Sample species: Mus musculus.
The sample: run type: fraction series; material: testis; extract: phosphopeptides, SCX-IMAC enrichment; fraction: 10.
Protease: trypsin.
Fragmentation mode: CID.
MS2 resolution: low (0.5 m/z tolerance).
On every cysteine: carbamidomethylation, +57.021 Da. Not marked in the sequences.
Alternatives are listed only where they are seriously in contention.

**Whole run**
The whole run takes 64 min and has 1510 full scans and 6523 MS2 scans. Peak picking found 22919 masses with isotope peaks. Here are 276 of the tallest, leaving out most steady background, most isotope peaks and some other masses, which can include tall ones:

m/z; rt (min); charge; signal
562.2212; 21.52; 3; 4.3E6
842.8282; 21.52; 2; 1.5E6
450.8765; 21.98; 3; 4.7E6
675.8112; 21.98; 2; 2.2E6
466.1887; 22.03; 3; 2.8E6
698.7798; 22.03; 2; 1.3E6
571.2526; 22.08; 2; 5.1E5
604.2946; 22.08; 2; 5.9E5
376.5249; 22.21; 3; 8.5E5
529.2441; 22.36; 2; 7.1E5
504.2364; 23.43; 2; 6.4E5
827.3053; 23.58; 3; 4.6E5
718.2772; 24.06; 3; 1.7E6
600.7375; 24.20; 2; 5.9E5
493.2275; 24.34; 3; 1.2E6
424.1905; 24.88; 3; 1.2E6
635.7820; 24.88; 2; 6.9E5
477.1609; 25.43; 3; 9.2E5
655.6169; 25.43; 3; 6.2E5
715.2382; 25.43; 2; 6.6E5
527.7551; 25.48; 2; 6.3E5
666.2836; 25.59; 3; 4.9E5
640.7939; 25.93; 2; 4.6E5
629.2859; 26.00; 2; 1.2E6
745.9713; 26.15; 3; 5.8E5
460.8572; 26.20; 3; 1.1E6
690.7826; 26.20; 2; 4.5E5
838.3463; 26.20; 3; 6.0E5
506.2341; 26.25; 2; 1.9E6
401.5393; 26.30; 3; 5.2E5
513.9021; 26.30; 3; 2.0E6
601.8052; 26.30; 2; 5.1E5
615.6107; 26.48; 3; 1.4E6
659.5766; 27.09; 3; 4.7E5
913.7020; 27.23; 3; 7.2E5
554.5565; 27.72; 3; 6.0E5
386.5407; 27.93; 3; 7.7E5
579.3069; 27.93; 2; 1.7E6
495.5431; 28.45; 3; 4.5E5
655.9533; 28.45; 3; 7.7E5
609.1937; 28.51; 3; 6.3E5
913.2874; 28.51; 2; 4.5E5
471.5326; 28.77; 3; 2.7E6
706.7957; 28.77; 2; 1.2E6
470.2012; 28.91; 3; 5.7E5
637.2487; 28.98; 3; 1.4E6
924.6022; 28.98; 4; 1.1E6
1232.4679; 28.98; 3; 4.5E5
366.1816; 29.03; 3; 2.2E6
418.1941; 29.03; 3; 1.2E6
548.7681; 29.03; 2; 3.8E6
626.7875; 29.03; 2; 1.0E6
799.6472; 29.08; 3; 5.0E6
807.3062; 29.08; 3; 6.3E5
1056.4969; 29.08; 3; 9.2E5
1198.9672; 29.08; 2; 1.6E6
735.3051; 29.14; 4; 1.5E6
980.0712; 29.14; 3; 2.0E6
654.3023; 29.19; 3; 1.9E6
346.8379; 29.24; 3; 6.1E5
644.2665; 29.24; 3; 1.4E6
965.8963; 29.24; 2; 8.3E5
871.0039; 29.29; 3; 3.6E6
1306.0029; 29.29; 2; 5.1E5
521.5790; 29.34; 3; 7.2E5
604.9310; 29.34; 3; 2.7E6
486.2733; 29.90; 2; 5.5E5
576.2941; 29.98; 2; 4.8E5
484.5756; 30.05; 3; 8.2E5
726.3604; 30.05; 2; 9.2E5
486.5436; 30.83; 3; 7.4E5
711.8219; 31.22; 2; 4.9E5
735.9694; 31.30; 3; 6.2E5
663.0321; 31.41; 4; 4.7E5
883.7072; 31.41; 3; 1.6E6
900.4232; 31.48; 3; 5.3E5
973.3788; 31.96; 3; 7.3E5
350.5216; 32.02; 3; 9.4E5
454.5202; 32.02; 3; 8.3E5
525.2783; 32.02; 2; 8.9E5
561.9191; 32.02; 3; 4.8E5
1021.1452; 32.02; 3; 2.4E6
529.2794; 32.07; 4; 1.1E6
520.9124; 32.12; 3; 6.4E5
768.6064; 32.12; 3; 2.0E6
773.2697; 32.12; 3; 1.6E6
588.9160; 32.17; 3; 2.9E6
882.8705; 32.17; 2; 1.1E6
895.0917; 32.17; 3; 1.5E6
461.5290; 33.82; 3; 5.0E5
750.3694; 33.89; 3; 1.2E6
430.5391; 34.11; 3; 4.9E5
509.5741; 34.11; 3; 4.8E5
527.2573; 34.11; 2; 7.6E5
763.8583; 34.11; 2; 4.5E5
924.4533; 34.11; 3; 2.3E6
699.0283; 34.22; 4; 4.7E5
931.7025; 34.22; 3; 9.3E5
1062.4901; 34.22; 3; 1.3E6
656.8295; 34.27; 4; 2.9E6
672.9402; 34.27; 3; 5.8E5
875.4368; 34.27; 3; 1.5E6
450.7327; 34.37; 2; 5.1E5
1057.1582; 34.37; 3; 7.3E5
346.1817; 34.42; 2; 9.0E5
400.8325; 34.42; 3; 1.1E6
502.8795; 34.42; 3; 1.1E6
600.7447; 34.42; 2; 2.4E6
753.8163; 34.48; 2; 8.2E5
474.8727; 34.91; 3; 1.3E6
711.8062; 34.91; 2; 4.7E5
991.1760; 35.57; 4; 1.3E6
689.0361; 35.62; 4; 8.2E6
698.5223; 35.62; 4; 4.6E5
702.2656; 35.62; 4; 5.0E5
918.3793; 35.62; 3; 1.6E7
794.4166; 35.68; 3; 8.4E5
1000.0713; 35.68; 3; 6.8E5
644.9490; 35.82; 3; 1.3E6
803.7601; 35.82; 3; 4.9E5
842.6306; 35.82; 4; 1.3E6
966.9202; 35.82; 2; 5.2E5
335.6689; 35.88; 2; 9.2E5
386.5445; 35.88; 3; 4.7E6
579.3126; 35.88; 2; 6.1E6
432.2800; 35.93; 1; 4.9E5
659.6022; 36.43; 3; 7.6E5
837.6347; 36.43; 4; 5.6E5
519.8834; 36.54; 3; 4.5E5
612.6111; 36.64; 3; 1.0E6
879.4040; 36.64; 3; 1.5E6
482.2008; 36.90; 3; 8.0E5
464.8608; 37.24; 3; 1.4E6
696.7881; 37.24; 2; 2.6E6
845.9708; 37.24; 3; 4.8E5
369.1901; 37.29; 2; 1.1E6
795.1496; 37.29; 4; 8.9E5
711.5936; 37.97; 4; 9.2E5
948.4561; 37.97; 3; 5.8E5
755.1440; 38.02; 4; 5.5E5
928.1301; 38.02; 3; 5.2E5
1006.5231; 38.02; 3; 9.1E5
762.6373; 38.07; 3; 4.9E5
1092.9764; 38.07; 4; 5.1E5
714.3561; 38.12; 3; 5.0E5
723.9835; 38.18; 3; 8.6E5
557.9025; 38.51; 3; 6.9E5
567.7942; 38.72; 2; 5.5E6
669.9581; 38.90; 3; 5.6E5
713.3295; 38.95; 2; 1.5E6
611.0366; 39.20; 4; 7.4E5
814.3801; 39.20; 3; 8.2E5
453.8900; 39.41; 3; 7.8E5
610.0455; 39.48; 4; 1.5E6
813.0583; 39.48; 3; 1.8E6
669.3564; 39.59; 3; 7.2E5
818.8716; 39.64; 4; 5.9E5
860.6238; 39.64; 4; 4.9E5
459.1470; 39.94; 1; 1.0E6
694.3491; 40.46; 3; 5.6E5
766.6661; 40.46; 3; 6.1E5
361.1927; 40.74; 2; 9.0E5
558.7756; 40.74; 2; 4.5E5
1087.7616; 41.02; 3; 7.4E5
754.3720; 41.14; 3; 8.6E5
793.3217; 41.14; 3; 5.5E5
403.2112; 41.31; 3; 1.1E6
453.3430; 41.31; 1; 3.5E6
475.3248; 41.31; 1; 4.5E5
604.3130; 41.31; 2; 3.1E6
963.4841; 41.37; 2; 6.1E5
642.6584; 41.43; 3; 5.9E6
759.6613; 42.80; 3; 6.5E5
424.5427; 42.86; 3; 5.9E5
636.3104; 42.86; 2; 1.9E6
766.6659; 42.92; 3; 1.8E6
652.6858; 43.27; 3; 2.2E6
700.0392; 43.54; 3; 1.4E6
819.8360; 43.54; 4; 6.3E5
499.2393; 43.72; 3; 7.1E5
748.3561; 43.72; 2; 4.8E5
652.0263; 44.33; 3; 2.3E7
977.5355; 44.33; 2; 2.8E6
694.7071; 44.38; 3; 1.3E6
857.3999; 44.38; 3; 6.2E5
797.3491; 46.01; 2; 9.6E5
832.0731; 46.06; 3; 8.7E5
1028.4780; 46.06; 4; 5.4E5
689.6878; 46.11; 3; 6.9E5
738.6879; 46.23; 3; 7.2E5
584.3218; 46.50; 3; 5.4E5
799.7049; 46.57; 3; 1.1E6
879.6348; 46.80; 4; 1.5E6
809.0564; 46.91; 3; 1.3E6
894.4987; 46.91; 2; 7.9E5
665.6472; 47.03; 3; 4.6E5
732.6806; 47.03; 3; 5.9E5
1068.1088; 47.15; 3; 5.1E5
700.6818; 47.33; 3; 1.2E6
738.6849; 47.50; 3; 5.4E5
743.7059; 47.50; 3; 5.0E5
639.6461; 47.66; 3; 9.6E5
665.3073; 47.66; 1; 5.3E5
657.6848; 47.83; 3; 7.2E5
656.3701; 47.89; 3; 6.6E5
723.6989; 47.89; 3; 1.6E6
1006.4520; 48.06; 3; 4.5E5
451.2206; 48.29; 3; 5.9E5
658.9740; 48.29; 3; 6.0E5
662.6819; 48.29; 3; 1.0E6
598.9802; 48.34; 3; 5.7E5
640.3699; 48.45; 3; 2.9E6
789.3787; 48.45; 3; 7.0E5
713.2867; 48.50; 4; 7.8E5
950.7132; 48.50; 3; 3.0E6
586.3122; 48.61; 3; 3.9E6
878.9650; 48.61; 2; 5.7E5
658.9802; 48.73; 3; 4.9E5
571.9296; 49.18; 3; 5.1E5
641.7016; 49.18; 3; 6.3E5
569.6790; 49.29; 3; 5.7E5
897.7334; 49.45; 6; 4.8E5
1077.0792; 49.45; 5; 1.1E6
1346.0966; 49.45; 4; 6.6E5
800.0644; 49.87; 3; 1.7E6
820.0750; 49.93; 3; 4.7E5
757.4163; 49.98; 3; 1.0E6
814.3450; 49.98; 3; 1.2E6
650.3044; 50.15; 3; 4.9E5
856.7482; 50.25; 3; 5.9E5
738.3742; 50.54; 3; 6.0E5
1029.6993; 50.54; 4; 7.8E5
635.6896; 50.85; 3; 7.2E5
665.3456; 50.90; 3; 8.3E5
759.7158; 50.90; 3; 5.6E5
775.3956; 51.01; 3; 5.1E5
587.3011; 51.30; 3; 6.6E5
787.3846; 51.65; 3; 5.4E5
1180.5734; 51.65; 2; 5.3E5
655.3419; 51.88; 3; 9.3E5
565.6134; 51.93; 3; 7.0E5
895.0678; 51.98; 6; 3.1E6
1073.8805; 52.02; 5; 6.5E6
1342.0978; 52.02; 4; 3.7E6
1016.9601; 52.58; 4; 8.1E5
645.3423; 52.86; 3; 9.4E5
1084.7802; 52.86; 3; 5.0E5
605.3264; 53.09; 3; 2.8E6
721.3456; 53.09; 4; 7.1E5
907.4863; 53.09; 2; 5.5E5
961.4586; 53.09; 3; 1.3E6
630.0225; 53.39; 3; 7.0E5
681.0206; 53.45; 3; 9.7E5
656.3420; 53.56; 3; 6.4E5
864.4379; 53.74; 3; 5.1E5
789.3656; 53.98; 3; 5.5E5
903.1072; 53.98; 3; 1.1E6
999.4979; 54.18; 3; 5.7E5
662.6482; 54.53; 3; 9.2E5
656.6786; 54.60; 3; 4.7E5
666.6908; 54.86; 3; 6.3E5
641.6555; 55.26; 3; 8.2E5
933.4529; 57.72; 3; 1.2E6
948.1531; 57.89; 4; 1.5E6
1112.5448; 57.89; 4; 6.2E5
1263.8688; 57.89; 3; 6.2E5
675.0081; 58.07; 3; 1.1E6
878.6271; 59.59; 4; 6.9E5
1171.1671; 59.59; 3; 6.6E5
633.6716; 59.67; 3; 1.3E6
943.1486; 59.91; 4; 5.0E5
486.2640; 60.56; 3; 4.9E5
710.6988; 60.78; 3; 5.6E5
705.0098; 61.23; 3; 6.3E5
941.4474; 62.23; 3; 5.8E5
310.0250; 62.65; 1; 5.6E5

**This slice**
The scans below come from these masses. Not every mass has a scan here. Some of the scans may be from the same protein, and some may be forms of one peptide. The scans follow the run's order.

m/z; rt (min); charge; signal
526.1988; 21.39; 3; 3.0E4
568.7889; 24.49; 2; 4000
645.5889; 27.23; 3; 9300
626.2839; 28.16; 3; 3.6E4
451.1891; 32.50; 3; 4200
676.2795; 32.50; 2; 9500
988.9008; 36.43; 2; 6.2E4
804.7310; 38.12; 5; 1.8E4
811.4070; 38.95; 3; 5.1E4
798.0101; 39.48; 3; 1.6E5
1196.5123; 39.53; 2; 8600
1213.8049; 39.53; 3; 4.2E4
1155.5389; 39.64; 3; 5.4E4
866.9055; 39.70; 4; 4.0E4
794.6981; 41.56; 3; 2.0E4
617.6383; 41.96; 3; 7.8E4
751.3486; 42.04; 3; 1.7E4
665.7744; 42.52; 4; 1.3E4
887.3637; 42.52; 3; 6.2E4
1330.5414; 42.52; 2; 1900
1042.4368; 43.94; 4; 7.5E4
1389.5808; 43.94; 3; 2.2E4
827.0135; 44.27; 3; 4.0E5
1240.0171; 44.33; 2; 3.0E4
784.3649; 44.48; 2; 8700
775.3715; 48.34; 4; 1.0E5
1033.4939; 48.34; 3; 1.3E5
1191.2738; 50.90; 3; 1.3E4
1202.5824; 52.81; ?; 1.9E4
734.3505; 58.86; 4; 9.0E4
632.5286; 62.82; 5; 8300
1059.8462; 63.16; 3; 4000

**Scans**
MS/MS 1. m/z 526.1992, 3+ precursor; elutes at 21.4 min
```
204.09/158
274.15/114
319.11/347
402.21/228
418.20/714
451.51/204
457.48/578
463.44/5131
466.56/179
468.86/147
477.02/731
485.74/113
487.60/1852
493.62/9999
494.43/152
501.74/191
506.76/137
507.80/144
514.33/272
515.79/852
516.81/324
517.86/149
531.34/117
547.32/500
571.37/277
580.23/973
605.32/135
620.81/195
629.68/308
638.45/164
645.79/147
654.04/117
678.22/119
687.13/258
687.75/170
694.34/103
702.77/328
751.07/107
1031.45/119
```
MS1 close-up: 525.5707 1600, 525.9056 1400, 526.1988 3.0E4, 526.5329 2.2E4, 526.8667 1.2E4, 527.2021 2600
Peak annotations:
m/z 319.11: y3
m/z 418.20: y4
m/z 547.32: y5
m/z 451.51: b8++
m/z 515.79: b9++
m/z 580.23: b10++
m/z 629.68: b11++
m/z 402.21: b8-H3PO4++
m/z 571.37: b10-H2O++
m/z 493.62: p-H3PO4+++
Matches:
  KGTGDCS[Phospho]DEEVDGK (likely, 80%)
  KGT[Phospho]GDCSDEEVDGK (long shot, 10%)
Protein: Myosin-9 (Myh9, Q8VDD5)

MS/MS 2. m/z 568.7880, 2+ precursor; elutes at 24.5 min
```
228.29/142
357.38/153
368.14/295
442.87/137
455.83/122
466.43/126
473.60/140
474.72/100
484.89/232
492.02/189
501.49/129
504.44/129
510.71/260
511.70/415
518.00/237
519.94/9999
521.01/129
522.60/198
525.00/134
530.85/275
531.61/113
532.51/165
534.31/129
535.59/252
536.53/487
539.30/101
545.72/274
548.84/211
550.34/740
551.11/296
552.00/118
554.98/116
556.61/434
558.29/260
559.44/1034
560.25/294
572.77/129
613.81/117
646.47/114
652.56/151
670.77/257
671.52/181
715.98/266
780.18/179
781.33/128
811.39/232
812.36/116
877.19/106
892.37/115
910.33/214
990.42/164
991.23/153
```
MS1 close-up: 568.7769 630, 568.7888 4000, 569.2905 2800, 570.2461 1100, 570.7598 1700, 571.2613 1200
Peak annotations:
m/z 811.39: y8-H3PO4
m/z 910.33: y9-H3PO4
m/z 368.14: b4-H3PO4
m/z 519.94: p-H3PO4++
m/z 559.44: p-H2O++
m/z 812.36: y8-H3PO4 13C
Matches:
  KVAS[Phospho]GEQPLK (near certain, 99%)
Protein: Nuclear protein MDM1 (Mdm1, Q9D067)

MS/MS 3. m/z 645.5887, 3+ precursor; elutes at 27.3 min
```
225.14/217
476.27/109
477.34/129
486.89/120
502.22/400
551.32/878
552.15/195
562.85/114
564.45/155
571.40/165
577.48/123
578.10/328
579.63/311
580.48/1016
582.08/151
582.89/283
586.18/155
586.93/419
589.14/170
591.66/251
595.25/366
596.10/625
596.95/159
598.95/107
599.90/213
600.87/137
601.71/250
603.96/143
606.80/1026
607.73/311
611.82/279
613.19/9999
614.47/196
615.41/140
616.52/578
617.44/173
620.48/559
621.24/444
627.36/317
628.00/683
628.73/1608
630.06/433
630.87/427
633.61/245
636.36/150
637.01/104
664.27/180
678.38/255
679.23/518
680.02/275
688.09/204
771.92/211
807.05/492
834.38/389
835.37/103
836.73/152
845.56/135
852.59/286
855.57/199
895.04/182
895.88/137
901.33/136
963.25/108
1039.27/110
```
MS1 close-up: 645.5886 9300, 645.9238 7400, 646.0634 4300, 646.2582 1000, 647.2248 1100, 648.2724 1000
Peak annotations:
m/z 678.38: y6
m/z 834.38: y8
m/z 596.10: y11++
m/z 679.23: y12++
m/z 225.14: b2
m/z 578.10: b5
m/z 551.32: b9++
m/z 579.63: b10++
m/z 628.73: b11++
m/z 688.09: y13-H3PO4++
m/z 807.05: y15-H3PO4++
m/z 502.22: b9-H3PO4++
m/z 580.48: b11-H3PO4++
m/z 613.19: p-H3PO4+++
m/z 835.37: y8 13C
Matches:
  SHS[Phospho]ADS[Phospho]RAEGVSDTVEK (very likely, 90%)
  S[Phospho]HSADS[Phospho]RAEGVSDTVEK (long shot, 10%)
Protein: Nuclear protein MDM1 (Mdm1, Q9D067)

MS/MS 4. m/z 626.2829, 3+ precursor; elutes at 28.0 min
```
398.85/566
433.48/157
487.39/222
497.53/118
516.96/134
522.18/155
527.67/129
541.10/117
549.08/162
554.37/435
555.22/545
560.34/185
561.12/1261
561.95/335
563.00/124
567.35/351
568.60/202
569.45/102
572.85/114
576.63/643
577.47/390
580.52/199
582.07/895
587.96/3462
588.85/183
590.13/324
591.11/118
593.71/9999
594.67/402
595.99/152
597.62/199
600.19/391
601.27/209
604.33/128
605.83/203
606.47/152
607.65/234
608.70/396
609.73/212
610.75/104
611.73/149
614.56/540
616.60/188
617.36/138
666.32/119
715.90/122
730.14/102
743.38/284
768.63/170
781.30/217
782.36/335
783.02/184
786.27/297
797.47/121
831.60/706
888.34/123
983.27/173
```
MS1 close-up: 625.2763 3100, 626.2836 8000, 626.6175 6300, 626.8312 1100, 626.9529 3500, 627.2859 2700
Peak annotations:
m/z 487.39: y4
m/z 600.19: y5
m/z 398.85: y7++
m/z 831.60: y14++
m/z 786.27: b7
m/z 582.07: y5-H2O
m/z 782.36: y14-H3PO4++
m/z 593.71: p-H3PO4+++
Matches:
  TNTMNGS[Phospho]KS[Phospho]PVISRPK (likely, 75%)
  TNT[Phospho]MNGSKS[Phospho]PVISRPK (long shot, 15%)
Protein: Protein enabled homolog (Enah, Q03173)

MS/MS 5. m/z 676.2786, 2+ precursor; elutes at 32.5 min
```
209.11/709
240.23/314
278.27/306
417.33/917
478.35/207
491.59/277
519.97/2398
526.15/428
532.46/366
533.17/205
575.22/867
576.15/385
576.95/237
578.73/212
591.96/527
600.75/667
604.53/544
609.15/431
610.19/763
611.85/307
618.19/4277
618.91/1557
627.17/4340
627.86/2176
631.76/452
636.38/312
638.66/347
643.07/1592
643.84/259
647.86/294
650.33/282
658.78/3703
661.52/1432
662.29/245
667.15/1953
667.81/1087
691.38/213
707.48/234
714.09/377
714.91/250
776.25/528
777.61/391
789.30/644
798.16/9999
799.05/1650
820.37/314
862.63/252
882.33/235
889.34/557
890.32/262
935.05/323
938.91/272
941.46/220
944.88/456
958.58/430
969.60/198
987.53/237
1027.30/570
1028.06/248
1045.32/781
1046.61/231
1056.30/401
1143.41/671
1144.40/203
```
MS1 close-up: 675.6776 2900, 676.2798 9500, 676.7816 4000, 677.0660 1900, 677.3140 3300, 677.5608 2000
Peak annotations:
m/z 417.33: y3
m/z 661.52: y5
m/z 776.25: y6
m/z 889.34: y7
m/z 1056.30: y8
m/z 1143.41: y9
m/z 209.11: b2
m/z 691.38: b6
m/z 820.37: b7
m/z 958.58: y8-H3PO4
m/z 519.97: y8-H2O++
m/z 1045.32: y9-H3PO4
m/z 478.35: b5-H3PO4
m/z 627.17: p-H3PO4++
m/z 667.15: p-H2O++
m/z 890.32: y7 13C
m/z 1144.40: y9 13C
Matches:
  AHSS[Phospho]LDEDLER (likely, 70%)
  AHS[Phospho]SLDEDLER (long shot, 25%)
Protein: Inactive serine/threonine-protein kinase TEX14 (Tex14, Q7M6U3)

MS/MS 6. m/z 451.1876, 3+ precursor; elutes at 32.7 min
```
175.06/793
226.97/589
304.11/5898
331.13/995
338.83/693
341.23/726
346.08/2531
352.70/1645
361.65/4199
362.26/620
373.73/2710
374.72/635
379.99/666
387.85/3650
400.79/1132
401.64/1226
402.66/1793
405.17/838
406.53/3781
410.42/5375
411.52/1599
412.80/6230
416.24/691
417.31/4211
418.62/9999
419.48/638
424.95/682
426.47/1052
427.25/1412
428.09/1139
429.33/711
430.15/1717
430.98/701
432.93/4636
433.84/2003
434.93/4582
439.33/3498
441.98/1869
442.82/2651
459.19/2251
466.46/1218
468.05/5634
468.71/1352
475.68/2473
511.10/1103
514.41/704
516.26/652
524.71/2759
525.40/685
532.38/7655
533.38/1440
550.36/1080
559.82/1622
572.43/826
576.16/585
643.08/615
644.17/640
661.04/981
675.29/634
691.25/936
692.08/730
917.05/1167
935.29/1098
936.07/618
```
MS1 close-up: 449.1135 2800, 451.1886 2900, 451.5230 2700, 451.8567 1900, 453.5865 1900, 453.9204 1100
Peak annotations:
m/z 175.06: y1
m/z 304.11: y2
m/z 417.31: y3
m/z 532.38: y4
m/z 331.13: y5++
m/z 572.43: y9++
m/z 576.16: b5
m/z 691.25: b6
m/z 346.08: b6++
m/z 410.42: b7++
m/z 935.29: b8
m/z 468.05: b8++
m/z 524.71: b9++
m/z 514.41: y4-H2O
m/z 361.65: b7-H3PO4++
m/z 459.19: b8-H2O++
m/z 475.68: b9-H3PO4++
m/z 418.62: p-H3PO4+++
m/z 533.38: y4 13C
Matches:
  AHS[Phospho]SLDEDLER (toss-up, 55%)
  AHSS[Phospho]LDEDLER (toss-up, 40%)
Protein: Inactive serine/threonine-protein kinase TEX14 (Tex14, Q7M6U3)

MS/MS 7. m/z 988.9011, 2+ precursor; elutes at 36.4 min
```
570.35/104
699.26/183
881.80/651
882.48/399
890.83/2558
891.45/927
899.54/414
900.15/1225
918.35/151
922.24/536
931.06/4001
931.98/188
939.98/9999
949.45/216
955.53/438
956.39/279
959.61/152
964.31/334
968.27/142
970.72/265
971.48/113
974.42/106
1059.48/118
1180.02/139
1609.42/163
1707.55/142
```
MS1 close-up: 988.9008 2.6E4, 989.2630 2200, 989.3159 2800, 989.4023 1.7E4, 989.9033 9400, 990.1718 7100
Peak annotations:
m/z 570.35: y4
m/z 699.26: y5
m/z 899.54: y7
m/z 918.35: b7
m/z 882.48: y7-NH3
m/z 900.15: b7-H2O
m/z 939.98: p-H3PO4++
Matches:
  RLS[Phospho]NS[Phospho]SLCSIEEEHR (long shot, 35%)
  RLS[Phospho]NSS[Phospho]LCSIEEEHR (long shot, 25%)
  RLSNS[Phospho]S[Phospho]LCSIEEEHR (long shot, 25%)
Protein: Ral GTPase-activating protein subunit alpha-2 (Ralgapa2, A3KGS3)

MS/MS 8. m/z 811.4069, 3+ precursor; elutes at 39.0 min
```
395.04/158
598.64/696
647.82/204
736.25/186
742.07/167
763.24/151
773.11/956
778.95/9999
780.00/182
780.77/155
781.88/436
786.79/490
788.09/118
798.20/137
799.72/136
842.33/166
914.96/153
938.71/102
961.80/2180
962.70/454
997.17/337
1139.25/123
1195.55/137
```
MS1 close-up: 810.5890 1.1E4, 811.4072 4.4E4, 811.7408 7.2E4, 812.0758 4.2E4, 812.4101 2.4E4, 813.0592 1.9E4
Peak annotations:
m/z 598.64: y11++
m/z 647.82: y12++
m/z 961.80: y19++
m/z 997.17: y20++
m/z 778.95: p-H3PO4+++
Matches:
  [Acetyl]-S[Phospho]ETAPAASSTLVPAPVEKPSSKR (likely, 70%)
  [Acetyl]-SET[Phospho]APAASSTLVPAPVEKPSSKR (long shot, 20%)
Protein: Histone H1t (H1-6, Q07133)

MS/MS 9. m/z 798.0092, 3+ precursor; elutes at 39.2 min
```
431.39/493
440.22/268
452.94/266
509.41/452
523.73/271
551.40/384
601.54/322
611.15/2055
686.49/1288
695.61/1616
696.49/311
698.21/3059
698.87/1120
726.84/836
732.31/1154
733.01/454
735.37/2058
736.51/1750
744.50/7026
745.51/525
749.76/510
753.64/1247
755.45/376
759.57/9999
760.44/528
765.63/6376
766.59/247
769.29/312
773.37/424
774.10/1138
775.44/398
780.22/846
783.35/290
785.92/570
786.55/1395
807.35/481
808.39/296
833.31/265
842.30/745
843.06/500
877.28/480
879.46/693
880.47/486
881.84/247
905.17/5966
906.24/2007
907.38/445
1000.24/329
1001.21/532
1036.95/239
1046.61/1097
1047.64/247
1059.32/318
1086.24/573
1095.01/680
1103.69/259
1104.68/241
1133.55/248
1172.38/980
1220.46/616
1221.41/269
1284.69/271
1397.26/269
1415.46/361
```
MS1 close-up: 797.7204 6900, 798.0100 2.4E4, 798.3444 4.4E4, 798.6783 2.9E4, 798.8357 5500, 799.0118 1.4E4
Peak annotations:
m/z 551.40: y5
m/z 879.46: y9
m/z 1046.61: y10
m/z 1133.55: y11
m/z 1220.46: y12
m/z 744.50: y15++
m/z 842.30: y17++
m/z 905.17: b8
m/z 1059.32: b10
m/z 1172.38: b11
m/z 1095.01: b21++
m/z 735.37: y15-H2O++
m/z 807.35: b8-H3PO4
m/z 1415.46: b14-H3PO4
m/z 611.15: b6-H3PO4 or y12++
m/z 765.63: p-H3PO4+++
m/z 808.39: b8-H3PO4 13C
m/z 880.47: y9 13C
m/z 906.24: b8 13C
m/z 1047.64: y10 13C
m/z 1221.41: y12 13C
Matches:
  [Gln->pyro-Glu]-QGGRCS[Phospho]PVPGLSSS[Phospho]PSGSPLHGK (very likely, 85%)
  [Gln->pyro-Glu]-QGGRCS[Phospho]PVPGLSSSPSGS[Phospho]PLHGK (long shot, 10%)
Protein: BCAS3 microtubule associated cell migration factor (Bcas3, Q8CCN5)

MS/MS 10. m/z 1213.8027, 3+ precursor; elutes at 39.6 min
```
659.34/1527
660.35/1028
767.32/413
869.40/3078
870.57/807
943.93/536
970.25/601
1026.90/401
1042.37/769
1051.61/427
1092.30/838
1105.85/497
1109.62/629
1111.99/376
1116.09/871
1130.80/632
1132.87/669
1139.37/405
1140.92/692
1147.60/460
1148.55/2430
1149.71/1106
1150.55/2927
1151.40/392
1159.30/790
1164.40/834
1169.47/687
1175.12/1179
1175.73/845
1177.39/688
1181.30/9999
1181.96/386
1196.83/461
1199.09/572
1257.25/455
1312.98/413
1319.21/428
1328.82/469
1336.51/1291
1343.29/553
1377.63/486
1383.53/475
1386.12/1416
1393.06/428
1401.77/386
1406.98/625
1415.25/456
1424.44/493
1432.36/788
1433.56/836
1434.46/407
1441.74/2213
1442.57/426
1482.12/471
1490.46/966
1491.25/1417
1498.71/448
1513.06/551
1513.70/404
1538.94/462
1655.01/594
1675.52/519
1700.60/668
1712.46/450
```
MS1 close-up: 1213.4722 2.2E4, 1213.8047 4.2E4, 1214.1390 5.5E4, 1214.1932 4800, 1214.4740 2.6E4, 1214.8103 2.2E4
Peak annotations:
m/z 659.34: y7
m/z 869.40: y9
m/z 1433.56: b12
m/z 1026.90: b17++
m/z 1111.99: y21-H3PO4++
m/z 1383.53: y25-H3PO4++
m/z 1498.71: y27-H3PO4++
m/z 1042.37: b18-H3PO4++
m/z 1150.55: b20-H3PO4++
m/z 1336.51: b23-H3PO4++
m/z 1441.74: b25-H3PO4++
m/z 1181.30: p-H3PO4+++
m/z 870.57: y9 13C
m/z 1434.46: b12 13C
Matches:
  SQSELDDQHDYDS[Phospho]VAS[Phospho]DEDTDQEPLPSAGATR at M+1 (toss-up, 50%)
  SQSELDDQHDYDS[Phospho]VASDEDT[Phospho]DQEPLPSAGATR at M+1 (long shot, 5%)
  SQSELDDQHDY[Phospho]DSVAS[Phospho]DEDTDQEPLPSAGATR at M+1 (long shot, 5%)
  SQS[Phospho]ELDDQHDYDSVAS[Phospho]DEDTDQEPLPSAGATR at M+1 (long shot, 5%)
  something else (long shot, 35%)
Protein: GIT ArfGAP 1 (Git1, Q5F258), if the peptide is right

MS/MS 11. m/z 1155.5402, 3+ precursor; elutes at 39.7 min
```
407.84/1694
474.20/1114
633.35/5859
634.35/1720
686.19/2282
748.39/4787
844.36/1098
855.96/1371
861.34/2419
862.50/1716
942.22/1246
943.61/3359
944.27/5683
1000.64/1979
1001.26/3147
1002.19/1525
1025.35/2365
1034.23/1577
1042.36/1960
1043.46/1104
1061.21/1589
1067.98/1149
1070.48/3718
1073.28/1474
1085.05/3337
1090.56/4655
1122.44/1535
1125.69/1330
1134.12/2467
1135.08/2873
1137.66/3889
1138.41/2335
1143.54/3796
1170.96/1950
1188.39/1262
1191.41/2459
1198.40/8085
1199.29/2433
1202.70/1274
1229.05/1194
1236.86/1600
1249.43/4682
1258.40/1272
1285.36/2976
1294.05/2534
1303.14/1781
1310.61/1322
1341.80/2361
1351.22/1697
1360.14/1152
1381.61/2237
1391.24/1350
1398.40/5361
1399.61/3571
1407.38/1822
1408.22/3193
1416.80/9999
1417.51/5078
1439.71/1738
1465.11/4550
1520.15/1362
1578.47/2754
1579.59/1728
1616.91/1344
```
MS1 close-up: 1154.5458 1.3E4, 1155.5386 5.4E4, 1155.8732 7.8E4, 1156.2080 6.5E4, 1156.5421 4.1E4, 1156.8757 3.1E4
Peak annotations:
m/z 633.35: y6
m/z 748.39: y7
m/z 861.34: y8
m/z 1249.43: y12
m/z 1578.47: y15
m/z 1034.23: y20++
m/z 1090.56: y21++
m/z 1134.12: y22++
m/z 1085.05: y31+++
m/z 686.19: b6
m/z 407.84: b7++
m/z 942.22: b8
m/z 1070.48: b9
m/z 1198.40: b11
m/z 1285.36: b12
m/z 1398.40: b13
m/z 944.27: b18++
m/z 1001.26: b19++
m/z 1202.70: b23++
m/z 1416.80: b27++
m/z 844.36: y8-NH3
m/z 1042.36: a9
m/z 634.35: y6 13C
m/z 862.50: y8 13C
m/z 1199.29: b11 13C
m/z 1579.59: y15 13C
Matches:
  PDSRDDQQQGASLGTSQDNSQTSSLIDGQTLSK (very likely, 90%)
Protein: Long-chain-fatty-acid--CoA ligase ACSBG1 (Acsbg1, Q99PU5)

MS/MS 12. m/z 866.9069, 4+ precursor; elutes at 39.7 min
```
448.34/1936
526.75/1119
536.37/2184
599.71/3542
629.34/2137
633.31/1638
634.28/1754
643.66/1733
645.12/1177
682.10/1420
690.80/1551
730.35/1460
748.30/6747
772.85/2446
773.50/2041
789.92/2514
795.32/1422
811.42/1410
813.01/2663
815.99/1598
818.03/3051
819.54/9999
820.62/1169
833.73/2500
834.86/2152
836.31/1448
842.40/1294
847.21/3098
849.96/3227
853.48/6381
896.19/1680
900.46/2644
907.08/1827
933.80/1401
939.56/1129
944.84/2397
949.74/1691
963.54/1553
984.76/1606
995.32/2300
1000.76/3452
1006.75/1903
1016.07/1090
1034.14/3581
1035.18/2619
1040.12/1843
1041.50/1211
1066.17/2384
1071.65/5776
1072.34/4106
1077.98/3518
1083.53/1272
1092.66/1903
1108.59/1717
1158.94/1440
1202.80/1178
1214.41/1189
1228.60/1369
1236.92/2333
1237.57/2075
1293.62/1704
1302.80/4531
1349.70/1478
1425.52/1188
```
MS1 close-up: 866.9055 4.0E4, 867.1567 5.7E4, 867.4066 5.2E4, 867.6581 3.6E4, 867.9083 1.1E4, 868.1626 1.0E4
Same neutral mass as scan 11, at another charge and at about the same time. Recurring here: scan 11's b23++, y6, y7 and y20++.
Peak annotations:
m/z 448.34: y4
m/z 633.31: y6
m/z 748.30: y7
m/z 789.92: y15++
m/z 847.21: y16++
m/z 1034.14: y20++
m/z 599.71: b11++
m/z 1000.76: b19++
m/z 1108.59: b21++
m/z 1158.94: b22++
m/z 1202.80: b23++
m/z 1302.80: b25++
m/z 730.35: y7-H2O
m/z 1293.62: b25-H2O++
Matches:
  PDSRDDQQQGASLGTSQDNSQTSSLIDGQTLSK (very likely, 90%)
Protein: Long-chain-fatty-acid--CoA ligase ACSBG1 (Acsbg1, Q99PU5)

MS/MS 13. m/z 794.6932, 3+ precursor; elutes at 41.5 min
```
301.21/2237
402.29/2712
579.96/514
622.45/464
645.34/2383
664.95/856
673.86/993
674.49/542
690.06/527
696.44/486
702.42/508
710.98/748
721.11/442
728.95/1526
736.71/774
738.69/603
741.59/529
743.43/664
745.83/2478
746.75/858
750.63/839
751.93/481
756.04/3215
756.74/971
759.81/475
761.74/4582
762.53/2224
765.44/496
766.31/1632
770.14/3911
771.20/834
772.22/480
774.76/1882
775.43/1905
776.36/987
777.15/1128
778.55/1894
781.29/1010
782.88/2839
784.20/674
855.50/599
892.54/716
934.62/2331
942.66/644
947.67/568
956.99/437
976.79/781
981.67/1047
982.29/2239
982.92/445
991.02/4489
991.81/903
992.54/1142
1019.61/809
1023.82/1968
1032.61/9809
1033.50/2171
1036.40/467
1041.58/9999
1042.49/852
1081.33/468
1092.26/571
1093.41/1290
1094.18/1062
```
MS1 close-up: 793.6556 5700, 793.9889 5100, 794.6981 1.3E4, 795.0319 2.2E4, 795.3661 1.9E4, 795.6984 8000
Peak annotations:
m/z 301.21: y3
m/z 402.29: y4
m/z 892.54: y8
m/z 1036.40: y10
m/z 1093.41: y11
m/z 756.04: y15++
m/z 775.43: b6
m/z 579.96: b10++
m/z 645.34: b11++
m/z 673.86: b12++
m/z 702.42: b13++
m/z 745.83: b14++
m/z 934.62: b17++
m/z 991.02: b18++
m/z 1041.58: b19++
m/z 1019.61: y10-NH3
m/z 664.95: b12-H2O++
m/z 992.54: b19-H3PO4++
m/z 1032.61: b19-H2O++
m/z 761.74: p-H3PO4+++
m/z 776.36: b6 13C
Matches:
  SRWDETPASQMGGST[Phospho]PVLTPGK (very likely, 85%)
  SRWDETPASQMGGS[Phospho]TPVLTPGK (long shot, 5%)
Protein: Splicing factor 3B subunit 1 (Sf3b1, Q99NB9)

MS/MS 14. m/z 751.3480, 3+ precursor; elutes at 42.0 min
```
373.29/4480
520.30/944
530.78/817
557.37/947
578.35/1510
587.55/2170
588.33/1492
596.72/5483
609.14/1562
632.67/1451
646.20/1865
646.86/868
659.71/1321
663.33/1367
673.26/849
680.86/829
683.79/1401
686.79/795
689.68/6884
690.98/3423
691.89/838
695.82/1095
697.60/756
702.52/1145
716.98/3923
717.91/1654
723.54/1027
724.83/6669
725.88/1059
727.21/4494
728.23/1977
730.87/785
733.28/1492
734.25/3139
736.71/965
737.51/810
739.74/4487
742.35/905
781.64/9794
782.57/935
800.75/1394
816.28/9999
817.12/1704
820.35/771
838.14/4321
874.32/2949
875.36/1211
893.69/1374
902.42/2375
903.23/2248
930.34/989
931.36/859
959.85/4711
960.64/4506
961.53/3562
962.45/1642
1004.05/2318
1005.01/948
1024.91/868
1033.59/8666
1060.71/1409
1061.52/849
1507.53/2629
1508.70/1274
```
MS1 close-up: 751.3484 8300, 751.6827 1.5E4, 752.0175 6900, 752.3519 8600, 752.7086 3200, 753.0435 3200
Peak annotations:
m/z 520.30: y5
m/z 373.29: y7++
m/z 874.32: y8
m/z 530.78: y10++
m/z 609.14: y11++
m/z 659.71: y12++
m/z 716.98: y13++
m/z 781.64: y14++
m/z 838.14: y15++
m/z 1033.59: y18++
m/z 690.98: b6
m/z 820.35: b7
m/z 596.72: b10++
m/z 646.20: b11++
m/z 689.68: b12++
m/z 1507.53: b13
m/z 673.26: b6-H2O
m/z 680.86: b12-H2O++
m/z 902.42: b16++ or y16++
m/z 959.85: y17++ or b17++
m/z 691.89: b6 13C
m/z 875.36: y8 13C
m/z 1508.70: b13 13C
Matches:
  DAFDEIEDTRVSEPQANTSK (near certain, 99%)
Protein: Beta-gamma crystallin domain containing 3 (Crybg3, A0A338P6N4)

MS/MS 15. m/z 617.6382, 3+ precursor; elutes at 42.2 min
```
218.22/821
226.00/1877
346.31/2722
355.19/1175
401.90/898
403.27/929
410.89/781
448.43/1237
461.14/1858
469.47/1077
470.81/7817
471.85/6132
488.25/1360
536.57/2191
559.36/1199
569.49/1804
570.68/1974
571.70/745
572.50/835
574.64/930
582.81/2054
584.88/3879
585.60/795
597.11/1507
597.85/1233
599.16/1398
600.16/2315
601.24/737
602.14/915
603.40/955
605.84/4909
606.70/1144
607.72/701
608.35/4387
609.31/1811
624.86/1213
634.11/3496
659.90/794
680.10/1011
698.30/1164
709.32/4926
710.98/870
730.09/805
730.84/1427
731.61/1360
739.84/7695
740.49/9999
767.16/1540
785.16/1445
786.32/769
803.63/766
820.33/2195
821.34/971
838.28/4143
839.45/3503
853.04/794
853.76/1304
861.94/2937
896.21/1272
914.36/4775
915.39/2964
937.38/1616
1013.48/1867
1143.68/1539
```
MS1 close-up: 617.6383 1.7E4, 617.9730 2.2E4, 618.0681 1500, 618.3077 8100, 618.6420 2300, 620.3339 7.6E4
Peak annotations:
m/z 218.22: y2
m/z 346.31: y3
m/z 461.14: y4
m/z 608.35: y5
m/z 709.32: y6
m/z 838.28: y7
m/z 937.38: y8
m/z 469.47: y8++
m/z 634.11: y11++
m/z 739.84: y13++
m/z 803.63: y14++
m/z 536.57: y14+++
m/z 698.30: b6
m/z 785.16: b7
m/z 914.36: b8
m/z 1013.48: b9
m/z 820.33: y7-H2O
m/z 355.19: b3-H2O or y6++
m/z 609.31: y5 13C
m/z 786.32: b7 13C
m/z 821.34: y7-H2O 13C
m/z 915.39: b8 13C
Matches:
  [Acetyl]-SDKPDLSEVETFDKAK (near certain, 99%)
Protein: Thymosin beta 15b like (Tmsb15l, Q8C0W0)

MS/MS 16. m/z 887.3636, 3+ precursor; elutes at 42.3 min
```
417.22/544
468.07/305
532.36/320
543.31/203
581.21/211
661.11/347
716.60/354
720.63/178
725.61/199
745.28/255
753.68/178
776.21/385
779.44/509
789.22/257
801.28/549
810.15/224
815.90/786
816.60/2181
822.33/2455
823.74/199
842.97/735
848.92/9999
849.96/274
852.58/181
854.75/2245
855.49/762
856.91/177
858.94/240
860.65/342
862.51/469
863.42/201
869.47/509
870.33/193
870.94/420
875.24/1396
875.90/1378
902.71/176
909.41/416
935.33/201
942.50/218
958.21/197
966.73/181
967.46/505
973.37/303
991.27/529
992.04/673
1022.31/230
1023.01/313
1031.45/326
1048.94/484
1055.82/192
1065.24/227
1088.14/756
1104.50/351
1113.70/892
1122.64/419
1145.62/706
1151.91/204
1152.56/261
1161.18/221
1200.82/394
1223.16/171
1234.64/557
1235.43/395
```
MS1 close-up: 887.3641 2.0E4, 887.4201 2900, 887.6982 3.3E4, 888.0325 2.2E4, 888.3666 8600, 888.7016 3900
Peak annotations:
m/z 417.22: y3
m/z 532.36: y4
m/z 776.21: y6
m/z 858.94: y13++
m/z 909.41: y14++
m/z 1031.45: y16++
m/z 1088.14: y17++
m/z 1145.62: y18++
m/z 1122.64: b18++
m/z 745.28: y12-H3PO4++
m/z 1113.70: b18-H2O++
m/z 854.75: p-H3PO4+++
Matches:
  EIQDLEDTERAHS[Phospho]S[Phospho]LDEDLER (very likely, 95%)
Protein: Inactive serine/threonine-protein kinase TEX14 (Tex14, Q7M6U3)

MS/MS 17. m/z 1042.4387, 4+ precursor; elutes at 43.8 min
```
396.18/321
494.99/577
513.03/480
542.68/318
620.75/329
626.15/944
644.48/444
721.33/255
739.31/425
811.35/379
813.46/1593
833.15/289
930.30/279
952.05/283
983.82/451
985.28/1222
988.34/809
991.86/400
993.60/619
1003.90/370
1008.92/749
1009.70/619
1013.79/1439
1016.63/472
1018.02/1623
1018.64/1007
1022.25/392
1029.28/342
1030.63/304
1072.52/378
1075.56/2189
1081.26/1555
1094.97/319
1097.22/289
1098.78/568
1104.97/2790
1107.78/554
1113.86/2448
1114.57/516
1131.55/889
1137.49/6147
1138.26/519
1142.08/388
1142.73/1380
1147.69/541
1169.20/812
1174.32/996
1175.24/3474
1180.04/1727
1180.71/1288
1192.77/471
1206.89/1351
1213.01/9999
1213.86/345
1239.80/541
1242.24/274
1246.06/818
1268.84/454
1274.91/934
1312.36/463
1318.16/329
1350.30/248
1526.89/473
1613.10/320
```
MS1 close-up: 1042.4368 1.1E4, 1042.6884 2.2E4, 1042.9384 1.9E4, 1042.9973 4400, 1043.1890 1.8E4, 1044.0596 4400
Peak annotations:
m/z 721.33: y13++
m/z 813.46: y15++
m/z 1030.63: y19++
m/z 1094.97: y20++
m/z 1350.30: y24++
m/z 1526.89: y27++
m/z 1075.56: y29+++
m/z 1113.86: y30+++
m/z 1137.49: y31+++
m/z 1175.24: y32+++
m/z 1213.01: y33+++
m/z 1246.06: y34+++
m/z 1274.91: y35+++
m/z 644.48: b6
m/z 1081.26: y30-H3PO4+++
m/z 1131.55: y31-H2O+++
m/z 1142.73: y32-H3PO4+++
m/z 739.31: b7-H2O
m/z 811.35: b8-NH3
m/z 1018.02: p-H3PO4++++
Matches:
  ESQSVLIADGDGS[Phospho]EVS[Phospho]DEEEASFPSEERKPGAGEDTPR (toss-up, 50%)
  ES[Phospho]QSVLIADGDGSEVS[Phospho]DEEEASFPSEERKPGAGEDTPR (long shot, 10%)
  ESQS[Phospho]VLIADGDGSEVS[Phospho]DEEEASFPSEERKPGAGEDTPR (long shot, 5%)
  ESQSVLIADGDGS[Phospho]EVSDEEEAS[Phospho]FPSEERKPGAGEDTPR (long shot, 5%)
  something else (long shot, 30%)
Protein: Cyclin-G-associated kinase (Gak, Q99KY4), if the peptide is right

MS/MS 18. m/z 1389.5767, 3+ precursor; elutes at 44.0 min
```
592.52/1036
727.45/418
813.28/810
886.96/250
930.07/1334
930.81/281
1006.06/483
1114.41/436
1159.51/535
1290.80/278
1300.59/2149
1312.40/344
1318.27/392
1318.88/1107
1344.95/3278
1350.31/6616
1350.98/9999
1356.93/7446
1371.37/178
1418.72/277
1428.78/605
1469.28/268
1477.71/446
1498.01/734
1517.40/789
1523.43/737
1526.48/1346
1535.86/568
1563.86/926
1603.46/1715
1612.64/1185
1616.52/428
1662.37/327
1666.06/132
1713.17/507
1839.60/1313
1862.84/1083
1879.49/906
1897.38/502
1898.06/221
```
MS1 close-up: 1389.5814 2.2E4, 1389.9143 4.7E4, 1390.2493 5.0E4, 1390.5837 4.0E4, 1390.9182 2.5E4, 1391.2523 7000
Peak annotations:
m/z 592.52: y11++
m/z 813.28: y15++
m/z 886.96: y16++
m/z 1159.51: y21++
m/z 1300.59: y23++
m/z 1350.31: y24++
m/z 1498.01: y26++
m/z 1526.48: y27++
m/z 1612.64: y29++
m/z 1898.06: b35++
m/z 727.45: y7-H2O
m/z 1477.71: y27-H3PO4++
m/z 1563.86: y29-H3PO4++
m/z 1713.17: y32-H3PO4++
m/z 1862.84: y35-H3PO4++
m/z 1356.93: p-H3PO4+++
Matches:
  ESQSVLIADGDGS[Phospho]EVS[Phospho]DEEEASFPSEERKPGAGEDTPR (toss-up, 45%)
  ESQSVLIADGDGS[Phospho]EVSDEEEAS[Phospho]FPSEERKPGAGEDTPR (toss-up, 40%)
  something else (long shot, 15%)
Protein: Cyclin-G-associated kinase (Gak, Q99KY4)

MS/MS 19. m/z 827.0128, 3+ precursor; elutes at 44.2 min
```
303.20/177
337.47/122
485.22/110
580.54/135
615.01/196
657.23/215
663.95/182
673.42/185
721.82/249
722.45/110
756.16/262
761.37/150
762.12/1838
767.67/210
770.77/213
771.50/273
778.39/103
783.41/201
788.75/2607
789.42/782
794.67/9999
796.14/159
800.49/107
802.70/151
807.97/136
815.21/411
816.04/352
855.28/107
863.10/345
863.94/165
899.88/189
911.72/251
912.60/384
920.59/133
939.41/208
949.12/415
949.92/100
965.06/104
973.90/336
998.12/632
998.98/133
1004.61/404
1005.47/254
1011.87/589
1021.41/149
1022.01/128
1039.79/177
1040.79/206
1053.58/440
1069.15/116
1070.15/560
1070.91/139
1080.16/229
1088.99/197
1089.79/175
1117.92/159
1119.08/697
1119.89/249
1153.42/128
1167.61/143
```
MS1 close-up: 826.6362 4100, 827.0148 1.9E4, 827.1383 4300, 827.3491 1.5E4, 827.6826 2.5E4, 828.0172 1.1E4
Peak annotations:
m/z 770.77: y13++
m/z 911.72: y15++
m/z 998.12: y17++
m/z 1119.08: y19++
m/z 657.23: b6
m/z 939.41: b8
m/z 762.12: y13-H2O++
m/z 863.10: y15-H3PO4++
m/z 949.12: y17-H3PO4++
m/z 1053.58: y18-H2O++
m/z 1070.15: y19-H3PO4++
m/z 788.75: y7 or y20+++
m/z 794.67: p-H3PO4+++
Matches:
  NKLEGDS[Phospho]DVDS[Phospho]ELEDRVDGVK (near certain, 99%)
Protein: Unconventional myosin-XVIIIa (Myo18a, Q9JMH9)

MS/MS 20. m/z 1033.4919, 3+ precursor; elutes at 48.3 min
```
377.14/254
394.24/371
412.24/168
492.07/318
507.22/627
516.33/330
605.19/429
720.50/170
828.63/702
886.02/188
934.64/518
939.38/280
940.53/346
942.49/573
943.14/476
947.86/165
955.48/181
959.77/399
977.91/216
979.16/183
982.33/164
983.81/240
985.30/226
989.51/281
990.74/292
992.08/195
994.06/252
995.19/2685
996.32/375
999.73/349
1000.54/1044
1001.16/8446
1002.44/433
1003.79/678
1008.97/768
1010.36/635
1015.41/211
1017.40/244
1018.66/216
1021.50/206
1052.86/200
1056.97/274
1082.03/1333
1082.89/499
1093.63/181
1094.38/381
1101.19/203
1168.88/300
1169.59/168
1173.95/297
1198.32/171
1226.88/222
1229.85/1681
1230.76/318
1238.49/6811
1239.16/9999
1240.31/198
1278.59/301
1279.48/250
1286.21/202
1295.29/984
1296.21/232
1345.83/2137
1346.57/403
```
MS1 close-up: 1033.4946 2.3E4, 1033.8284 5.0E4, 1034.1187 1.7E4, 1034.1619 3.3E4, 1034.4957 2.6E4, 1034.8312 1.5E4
Peak annotations:
m/z 934.64: y8
m/z 828.63: y14++
m/z 959.77: y16++
m/z 995.19: y17++
m/z 1082.03: y19++
m/z 1238.49: y22++
m/z 1295.29: y23++
m/z 1345.83: y24++
m/z 1229.85: y22-H2O++
m/z 412.24: b4-H3PO4
m/z 605.19: b5-H2O
m/z 1001.16: p-H3PO4+++
Matches:
  S[Phospho]LQTLPTDSSAFDTDTFCPPRPKPLAR (very likely, 85%)
  something else (long shot, 15%)
Protein: Mitochondrial dynamics protein MID51 (Mief1, Q8BGV8)

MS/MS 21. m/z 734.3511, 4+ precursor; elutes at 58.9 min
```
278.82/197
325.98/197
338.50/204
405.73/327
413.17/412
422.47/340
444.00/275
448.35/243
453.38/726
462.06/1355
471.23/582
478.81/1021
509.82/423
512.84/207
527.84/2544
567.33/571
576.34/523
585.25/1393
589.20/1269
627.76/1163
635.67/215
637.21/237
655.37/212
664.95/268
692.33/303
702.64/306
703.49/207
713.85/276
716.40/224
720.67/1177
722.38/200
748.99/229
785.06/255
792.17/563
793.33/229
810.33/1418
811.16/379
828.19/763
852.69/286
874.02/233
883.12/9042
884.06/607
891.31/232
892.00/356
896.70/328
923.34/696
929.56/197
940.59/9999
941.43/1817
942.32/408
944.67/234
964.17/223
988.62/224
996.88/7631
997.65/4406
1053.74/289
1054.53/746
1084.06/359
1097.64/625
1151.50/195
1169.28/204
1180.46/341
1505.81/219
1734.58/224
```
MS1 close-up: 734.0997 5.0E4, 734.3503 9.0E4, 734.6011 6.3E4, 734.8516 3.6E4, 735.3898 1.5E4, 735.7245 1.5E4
Peak annotations:
m/z 462.06: y7++
m/z 883.12: y15++
m/z 589.20: y15+++
m/z 940.59: y16++
m/z 627.76: y16+++
m/z 996.88: y17++
m/z 1053.74: y18++
m/z 828.19: b8
m/z 471.23: b9++
m/z 1054.53: b10
m/z 527.84: b10++
m/z 874.02: y15-H2O++
m/z 637.21: b6-NH3
m/z 278.82: b6-H3PO4++
m/z 810.33: b8-H2O
m/z 923.34: b9-H2O
m/z 422.47: b9-H3PO4++
m/z 478.81: b10-H3PO4++
m/z 1151.50: b11-H2O
m/z 585.25: b11++ or b12-H3PO4++
m/z 811.16: b8-H2O 13C
Matches:
  RGS[Phospho]GDTSSLIDPDTSLSELRDIYDLK at M+1 (toss-up, 50%)
  RGSGDT[Phospho]SSLIDPDTSLSELRDIYDLK at M+1 (long shot, 25%)
  RGSGDTS[Phospho]SLIDPDTSLSELRDIYDLK at M+1 (long shot, 20%)
Protein: Leucine-rich repeat flightless-interacting protein 2 (Lrrfip2, A0A668KLE1)

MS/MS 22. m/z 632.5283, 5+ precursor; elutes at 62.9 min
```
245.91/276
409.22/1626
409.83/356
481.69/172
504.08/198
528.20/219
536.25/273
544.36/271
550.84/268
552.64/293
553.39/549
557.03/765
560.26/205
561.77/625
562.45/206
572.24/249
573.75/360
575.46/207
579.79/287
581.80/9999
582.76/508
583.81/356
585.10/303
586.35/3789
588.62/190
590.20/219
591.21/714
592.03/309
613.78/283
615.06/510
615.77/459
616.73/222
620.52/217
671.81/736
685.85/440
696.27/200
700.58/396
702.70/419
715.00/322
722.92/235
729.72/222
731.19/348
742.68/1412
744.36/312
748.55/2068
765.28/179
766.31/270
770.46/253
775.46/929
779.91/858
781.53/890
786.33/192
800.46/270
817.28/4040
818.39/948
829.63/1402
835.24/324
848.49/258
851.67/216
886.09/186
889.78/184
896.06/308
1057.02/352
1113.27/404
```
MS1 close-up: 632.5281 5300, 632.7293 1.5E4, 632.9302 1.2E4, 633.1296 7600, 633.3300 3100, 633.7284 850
Peak annotations:
m/z 817.28: y7
m/z 409.22: y7++
m/z 779.91: b13++
m/z 829.63: b14++
m/z 748.55: b20+++
m/z 781.53: b21+++
m/z 744.36: b6-H2O
m/z 775.46: b21-H2O+++
m/z 742.68: y14-H2O++ or b20-H2O+++
m/z 818.39: y7 13C
Matches:
  IERPVS[Phospho]PLRDAEDVLGNAETVPFVLDVK (likely, 80%)
  IERPVSPLRDAEDVLGNAET[Phospho]VPFVLDVK (long shot, 10%)
Protein: Beta-gamma crystallin domain containing 3 (Crybg3, A0A338P6N4)

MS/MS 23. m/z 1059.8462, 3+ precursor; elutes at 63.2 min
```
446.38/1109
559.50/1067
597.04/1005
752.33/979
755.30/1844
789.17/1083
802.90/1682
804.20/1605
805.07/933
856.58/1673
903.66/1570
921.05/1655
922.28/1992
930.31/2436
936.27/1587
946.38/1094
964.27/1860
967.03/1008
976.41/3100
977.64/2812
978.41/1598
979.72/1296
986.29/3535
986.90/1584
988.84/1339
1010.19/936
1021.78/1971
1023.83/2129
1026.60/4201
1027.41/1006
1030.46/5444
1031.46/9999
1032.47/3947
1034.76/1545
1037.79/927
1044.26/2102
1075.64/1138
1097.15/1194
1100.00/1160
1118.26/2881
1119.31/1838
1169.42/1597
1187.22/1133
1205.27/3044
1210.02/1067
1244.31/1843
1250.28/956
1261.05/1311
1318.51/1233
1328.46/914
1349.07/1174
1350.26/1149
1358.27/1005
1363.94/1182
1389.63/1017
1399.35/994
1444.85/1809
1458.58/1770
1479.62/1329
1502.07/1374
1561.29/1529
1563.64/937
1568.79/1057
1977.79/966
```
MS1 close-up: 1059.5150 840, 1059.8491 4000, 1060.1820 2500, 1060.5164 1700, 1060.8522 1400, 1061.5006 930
Peak annotations:
m/z 1031.46: y9
m/z 1118.26: y10
m/z 1205.27: y11
m/z 1318.51: y12
m/z 752.33: y14++
m/z 986.29: b17++
m/z 1030.46: b18++
m/z 1244.31: b22++
m/z 1502.07: b27++
m/z 1032.47: y9 13C
m/z 1119.31: y10 13C
Matches:
  LCKENSLDDQLMNLALLSSPEDMIEAAR at M+1 (toss-up, 40%)
  LCKENSLDDQLMN[Deamidated]LALLSSPEDMIEAAR (long shot, 35%)
  LCKENSLDDQ[Deamidated]LMNLALLSSPEDMIEAAR (long shot, 5%)
  LCKEN[Deamidated]SLDDQLMNLALLSSPEDMIEAAR (long shot, 5%)
Protein: MKIAA0590 protein (Ift140, Q6ZQ91)

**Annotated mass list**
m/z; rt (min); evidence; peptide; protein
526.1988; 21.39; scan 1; KGTGDCS[Phospho]DEEVDGK (site uncertain); Myh9
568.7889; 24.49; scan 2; KVAS[Phospho]GEQPLK; Mdm1
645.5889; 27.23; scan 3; SHS[Phospho]ADS[Phospho]RAEGVSDTVEK (site uncertain); Mdm1
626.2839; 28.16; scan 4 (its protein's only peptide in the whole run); TNTMNGS[Phospho]KS[Phospho]PVISRPK (site uncertain); Enah (rests on one peptide)
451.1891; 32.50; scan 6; AHS[Phospho]SLDEDLER (site uncertain); Tex14
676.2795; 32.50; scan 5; AHSS[Phospho]LDEDLER (site uncertain); Tex14
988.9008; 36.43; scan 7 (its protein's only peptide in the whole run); RLS[Phospho]NS[Phospho]SLCSIEEEHR (site uncertain); Ralgapa2 (rests on one peptide)
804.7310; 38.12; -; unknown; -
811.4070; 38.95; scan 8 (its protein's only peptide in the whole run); [Acetyl]-S[Phospho]ETAPAASSTLVPAPVEKPSSKR (site uncertain); H1-6 (rests on one peptide)
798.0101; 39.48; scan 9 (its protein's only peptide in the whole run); [Gln->pyro-Glu]-QGGRCS[Phospho]PVPGLSSS[Phospho]PSGSPLHGK (site uncertain); Bcas3 (rests on one peptide)
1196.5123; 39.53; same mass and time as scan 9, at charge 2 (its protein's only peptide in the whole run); [Gln->pyro-Glu]-QGGRCS[Phospho]PVPGLSSS[Phospho]PSGSPLHGK (site uncertain); Bcas3 (rests on one peptide)
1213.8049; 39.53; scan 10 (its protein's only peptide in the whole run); SQSELDDQHDYDS[Phospho]VAS[Phospho]DEDTDQEPLPSAGATR at M+1 (uncertain); Git1, if the peptide is right (rests on one peptide)
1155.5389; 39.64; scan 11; PDSRDDQQQGASLGTSQDNSQTSSLIDGQTLSK; Acsbg1
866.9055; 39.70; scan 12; PDSRDDQQQGASLGTSQDNSQTSSLIDGQTLSK; Acsbg1
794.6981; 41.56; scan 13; SRWDETPASQMGGST[Phospho]PVLTPGK (site uncertain); Sf3b1
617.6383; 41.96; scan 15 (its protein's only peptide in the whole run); [Acetyl]-SDKPDLSEVETFDKAK; Tmsb15l (rests on one peptide)
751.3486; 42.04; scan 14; DAFDEIEDTRVSEPQANTSK; Crybg3
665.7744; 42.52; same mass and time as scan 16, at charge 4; EIQDLEDTERAHS[Phospho]S[Phospho]LDEDLER; Tex14
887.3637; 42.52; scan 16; EIQDLEDTERAHS[Phospho]S[Phospho]LDEDLER; Tex14
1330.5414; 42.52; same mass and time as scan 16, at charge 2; EIQDLEDTERAHS[Phospho]S[Phospho]LDEDLER; Tex14
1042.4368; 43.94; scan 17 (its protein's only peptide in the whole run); ESQSVLIADGDGS[Phospho]EVS[Phospho]DEEEASFPSEERKPGAGEDTPR (only a guess); Gak, if the peptide is right (rests on one peptide)
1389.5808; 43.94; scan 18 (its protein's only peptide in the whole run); ESQSVLIADGDGS[Phospho]EVS[Phospho]DEEEASFPSEERKPGAGEDTPR (site uncertain); Gak (rests on one peptide)
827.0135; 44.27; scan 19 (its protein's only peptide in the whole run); NKLEGDS[Phospho]DVDS[Phospho]ELEDRVDGVK; Myo18a (rests on one peptide)
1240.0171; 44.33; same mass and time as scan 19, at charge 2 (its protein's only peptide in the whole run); NKLEGDS[Phospho]DVDS[Phospho]ELEDRVDGVK; Myo18a (rests on one peptide)
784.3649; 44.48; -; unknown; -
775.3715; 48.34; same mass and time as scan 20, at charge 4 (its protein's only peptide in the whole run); S[Phospho]LQTLPTDSSAFDTDTFCPPRPKPLAR; Mief1 (rests on one peptide)
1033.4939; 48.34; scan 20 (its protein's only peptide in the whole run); S[Phospho]LQTLPTDSSAFDTDTFCPPRPKPLAR; Mief1 (rests on one peptide)
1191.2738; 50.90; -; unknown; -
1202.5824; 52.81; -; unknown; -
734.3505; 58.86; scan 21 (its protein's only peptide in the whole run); RGS[Phospho]GDTSSLIDPDTSLSELRDIYDLK at M+1 (site uncertain); Lrrfip2 (rests on one peptide)
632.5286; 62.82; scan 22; IERPVS[Phospho]PLRDAEDVLGNAETVPFVLDVK (site uncertain); Crybg3
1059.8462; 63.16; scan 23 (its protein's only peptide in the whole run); LCKENSLDDQLMNLALLSSPEDMIEAAR at M+1 (uncertain); Ift140 (rests on one peptide)

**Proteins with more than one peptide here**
- Scans 2 and 3: 2 peptides of Nuclear protein MDM1 (Mdm1, Q9D067). These scans cover residues 122-138 and 415-424 of its 708 residues.
- Scans 5, 6 and 16: 2 peptides of Inactive serine/threonine-protein kinase TEX14 (Tex14, Q7M6U3). These scans cover residues 1345-1365 of its 1450 residues.
- Scans 14 and 22: 2 peptides of Beta-gamma crystallin domain containing 3 (Crybg3, A0A338P6N4). These scans cover residues 1303-1322 and 1762-1789 of its 2952 residues.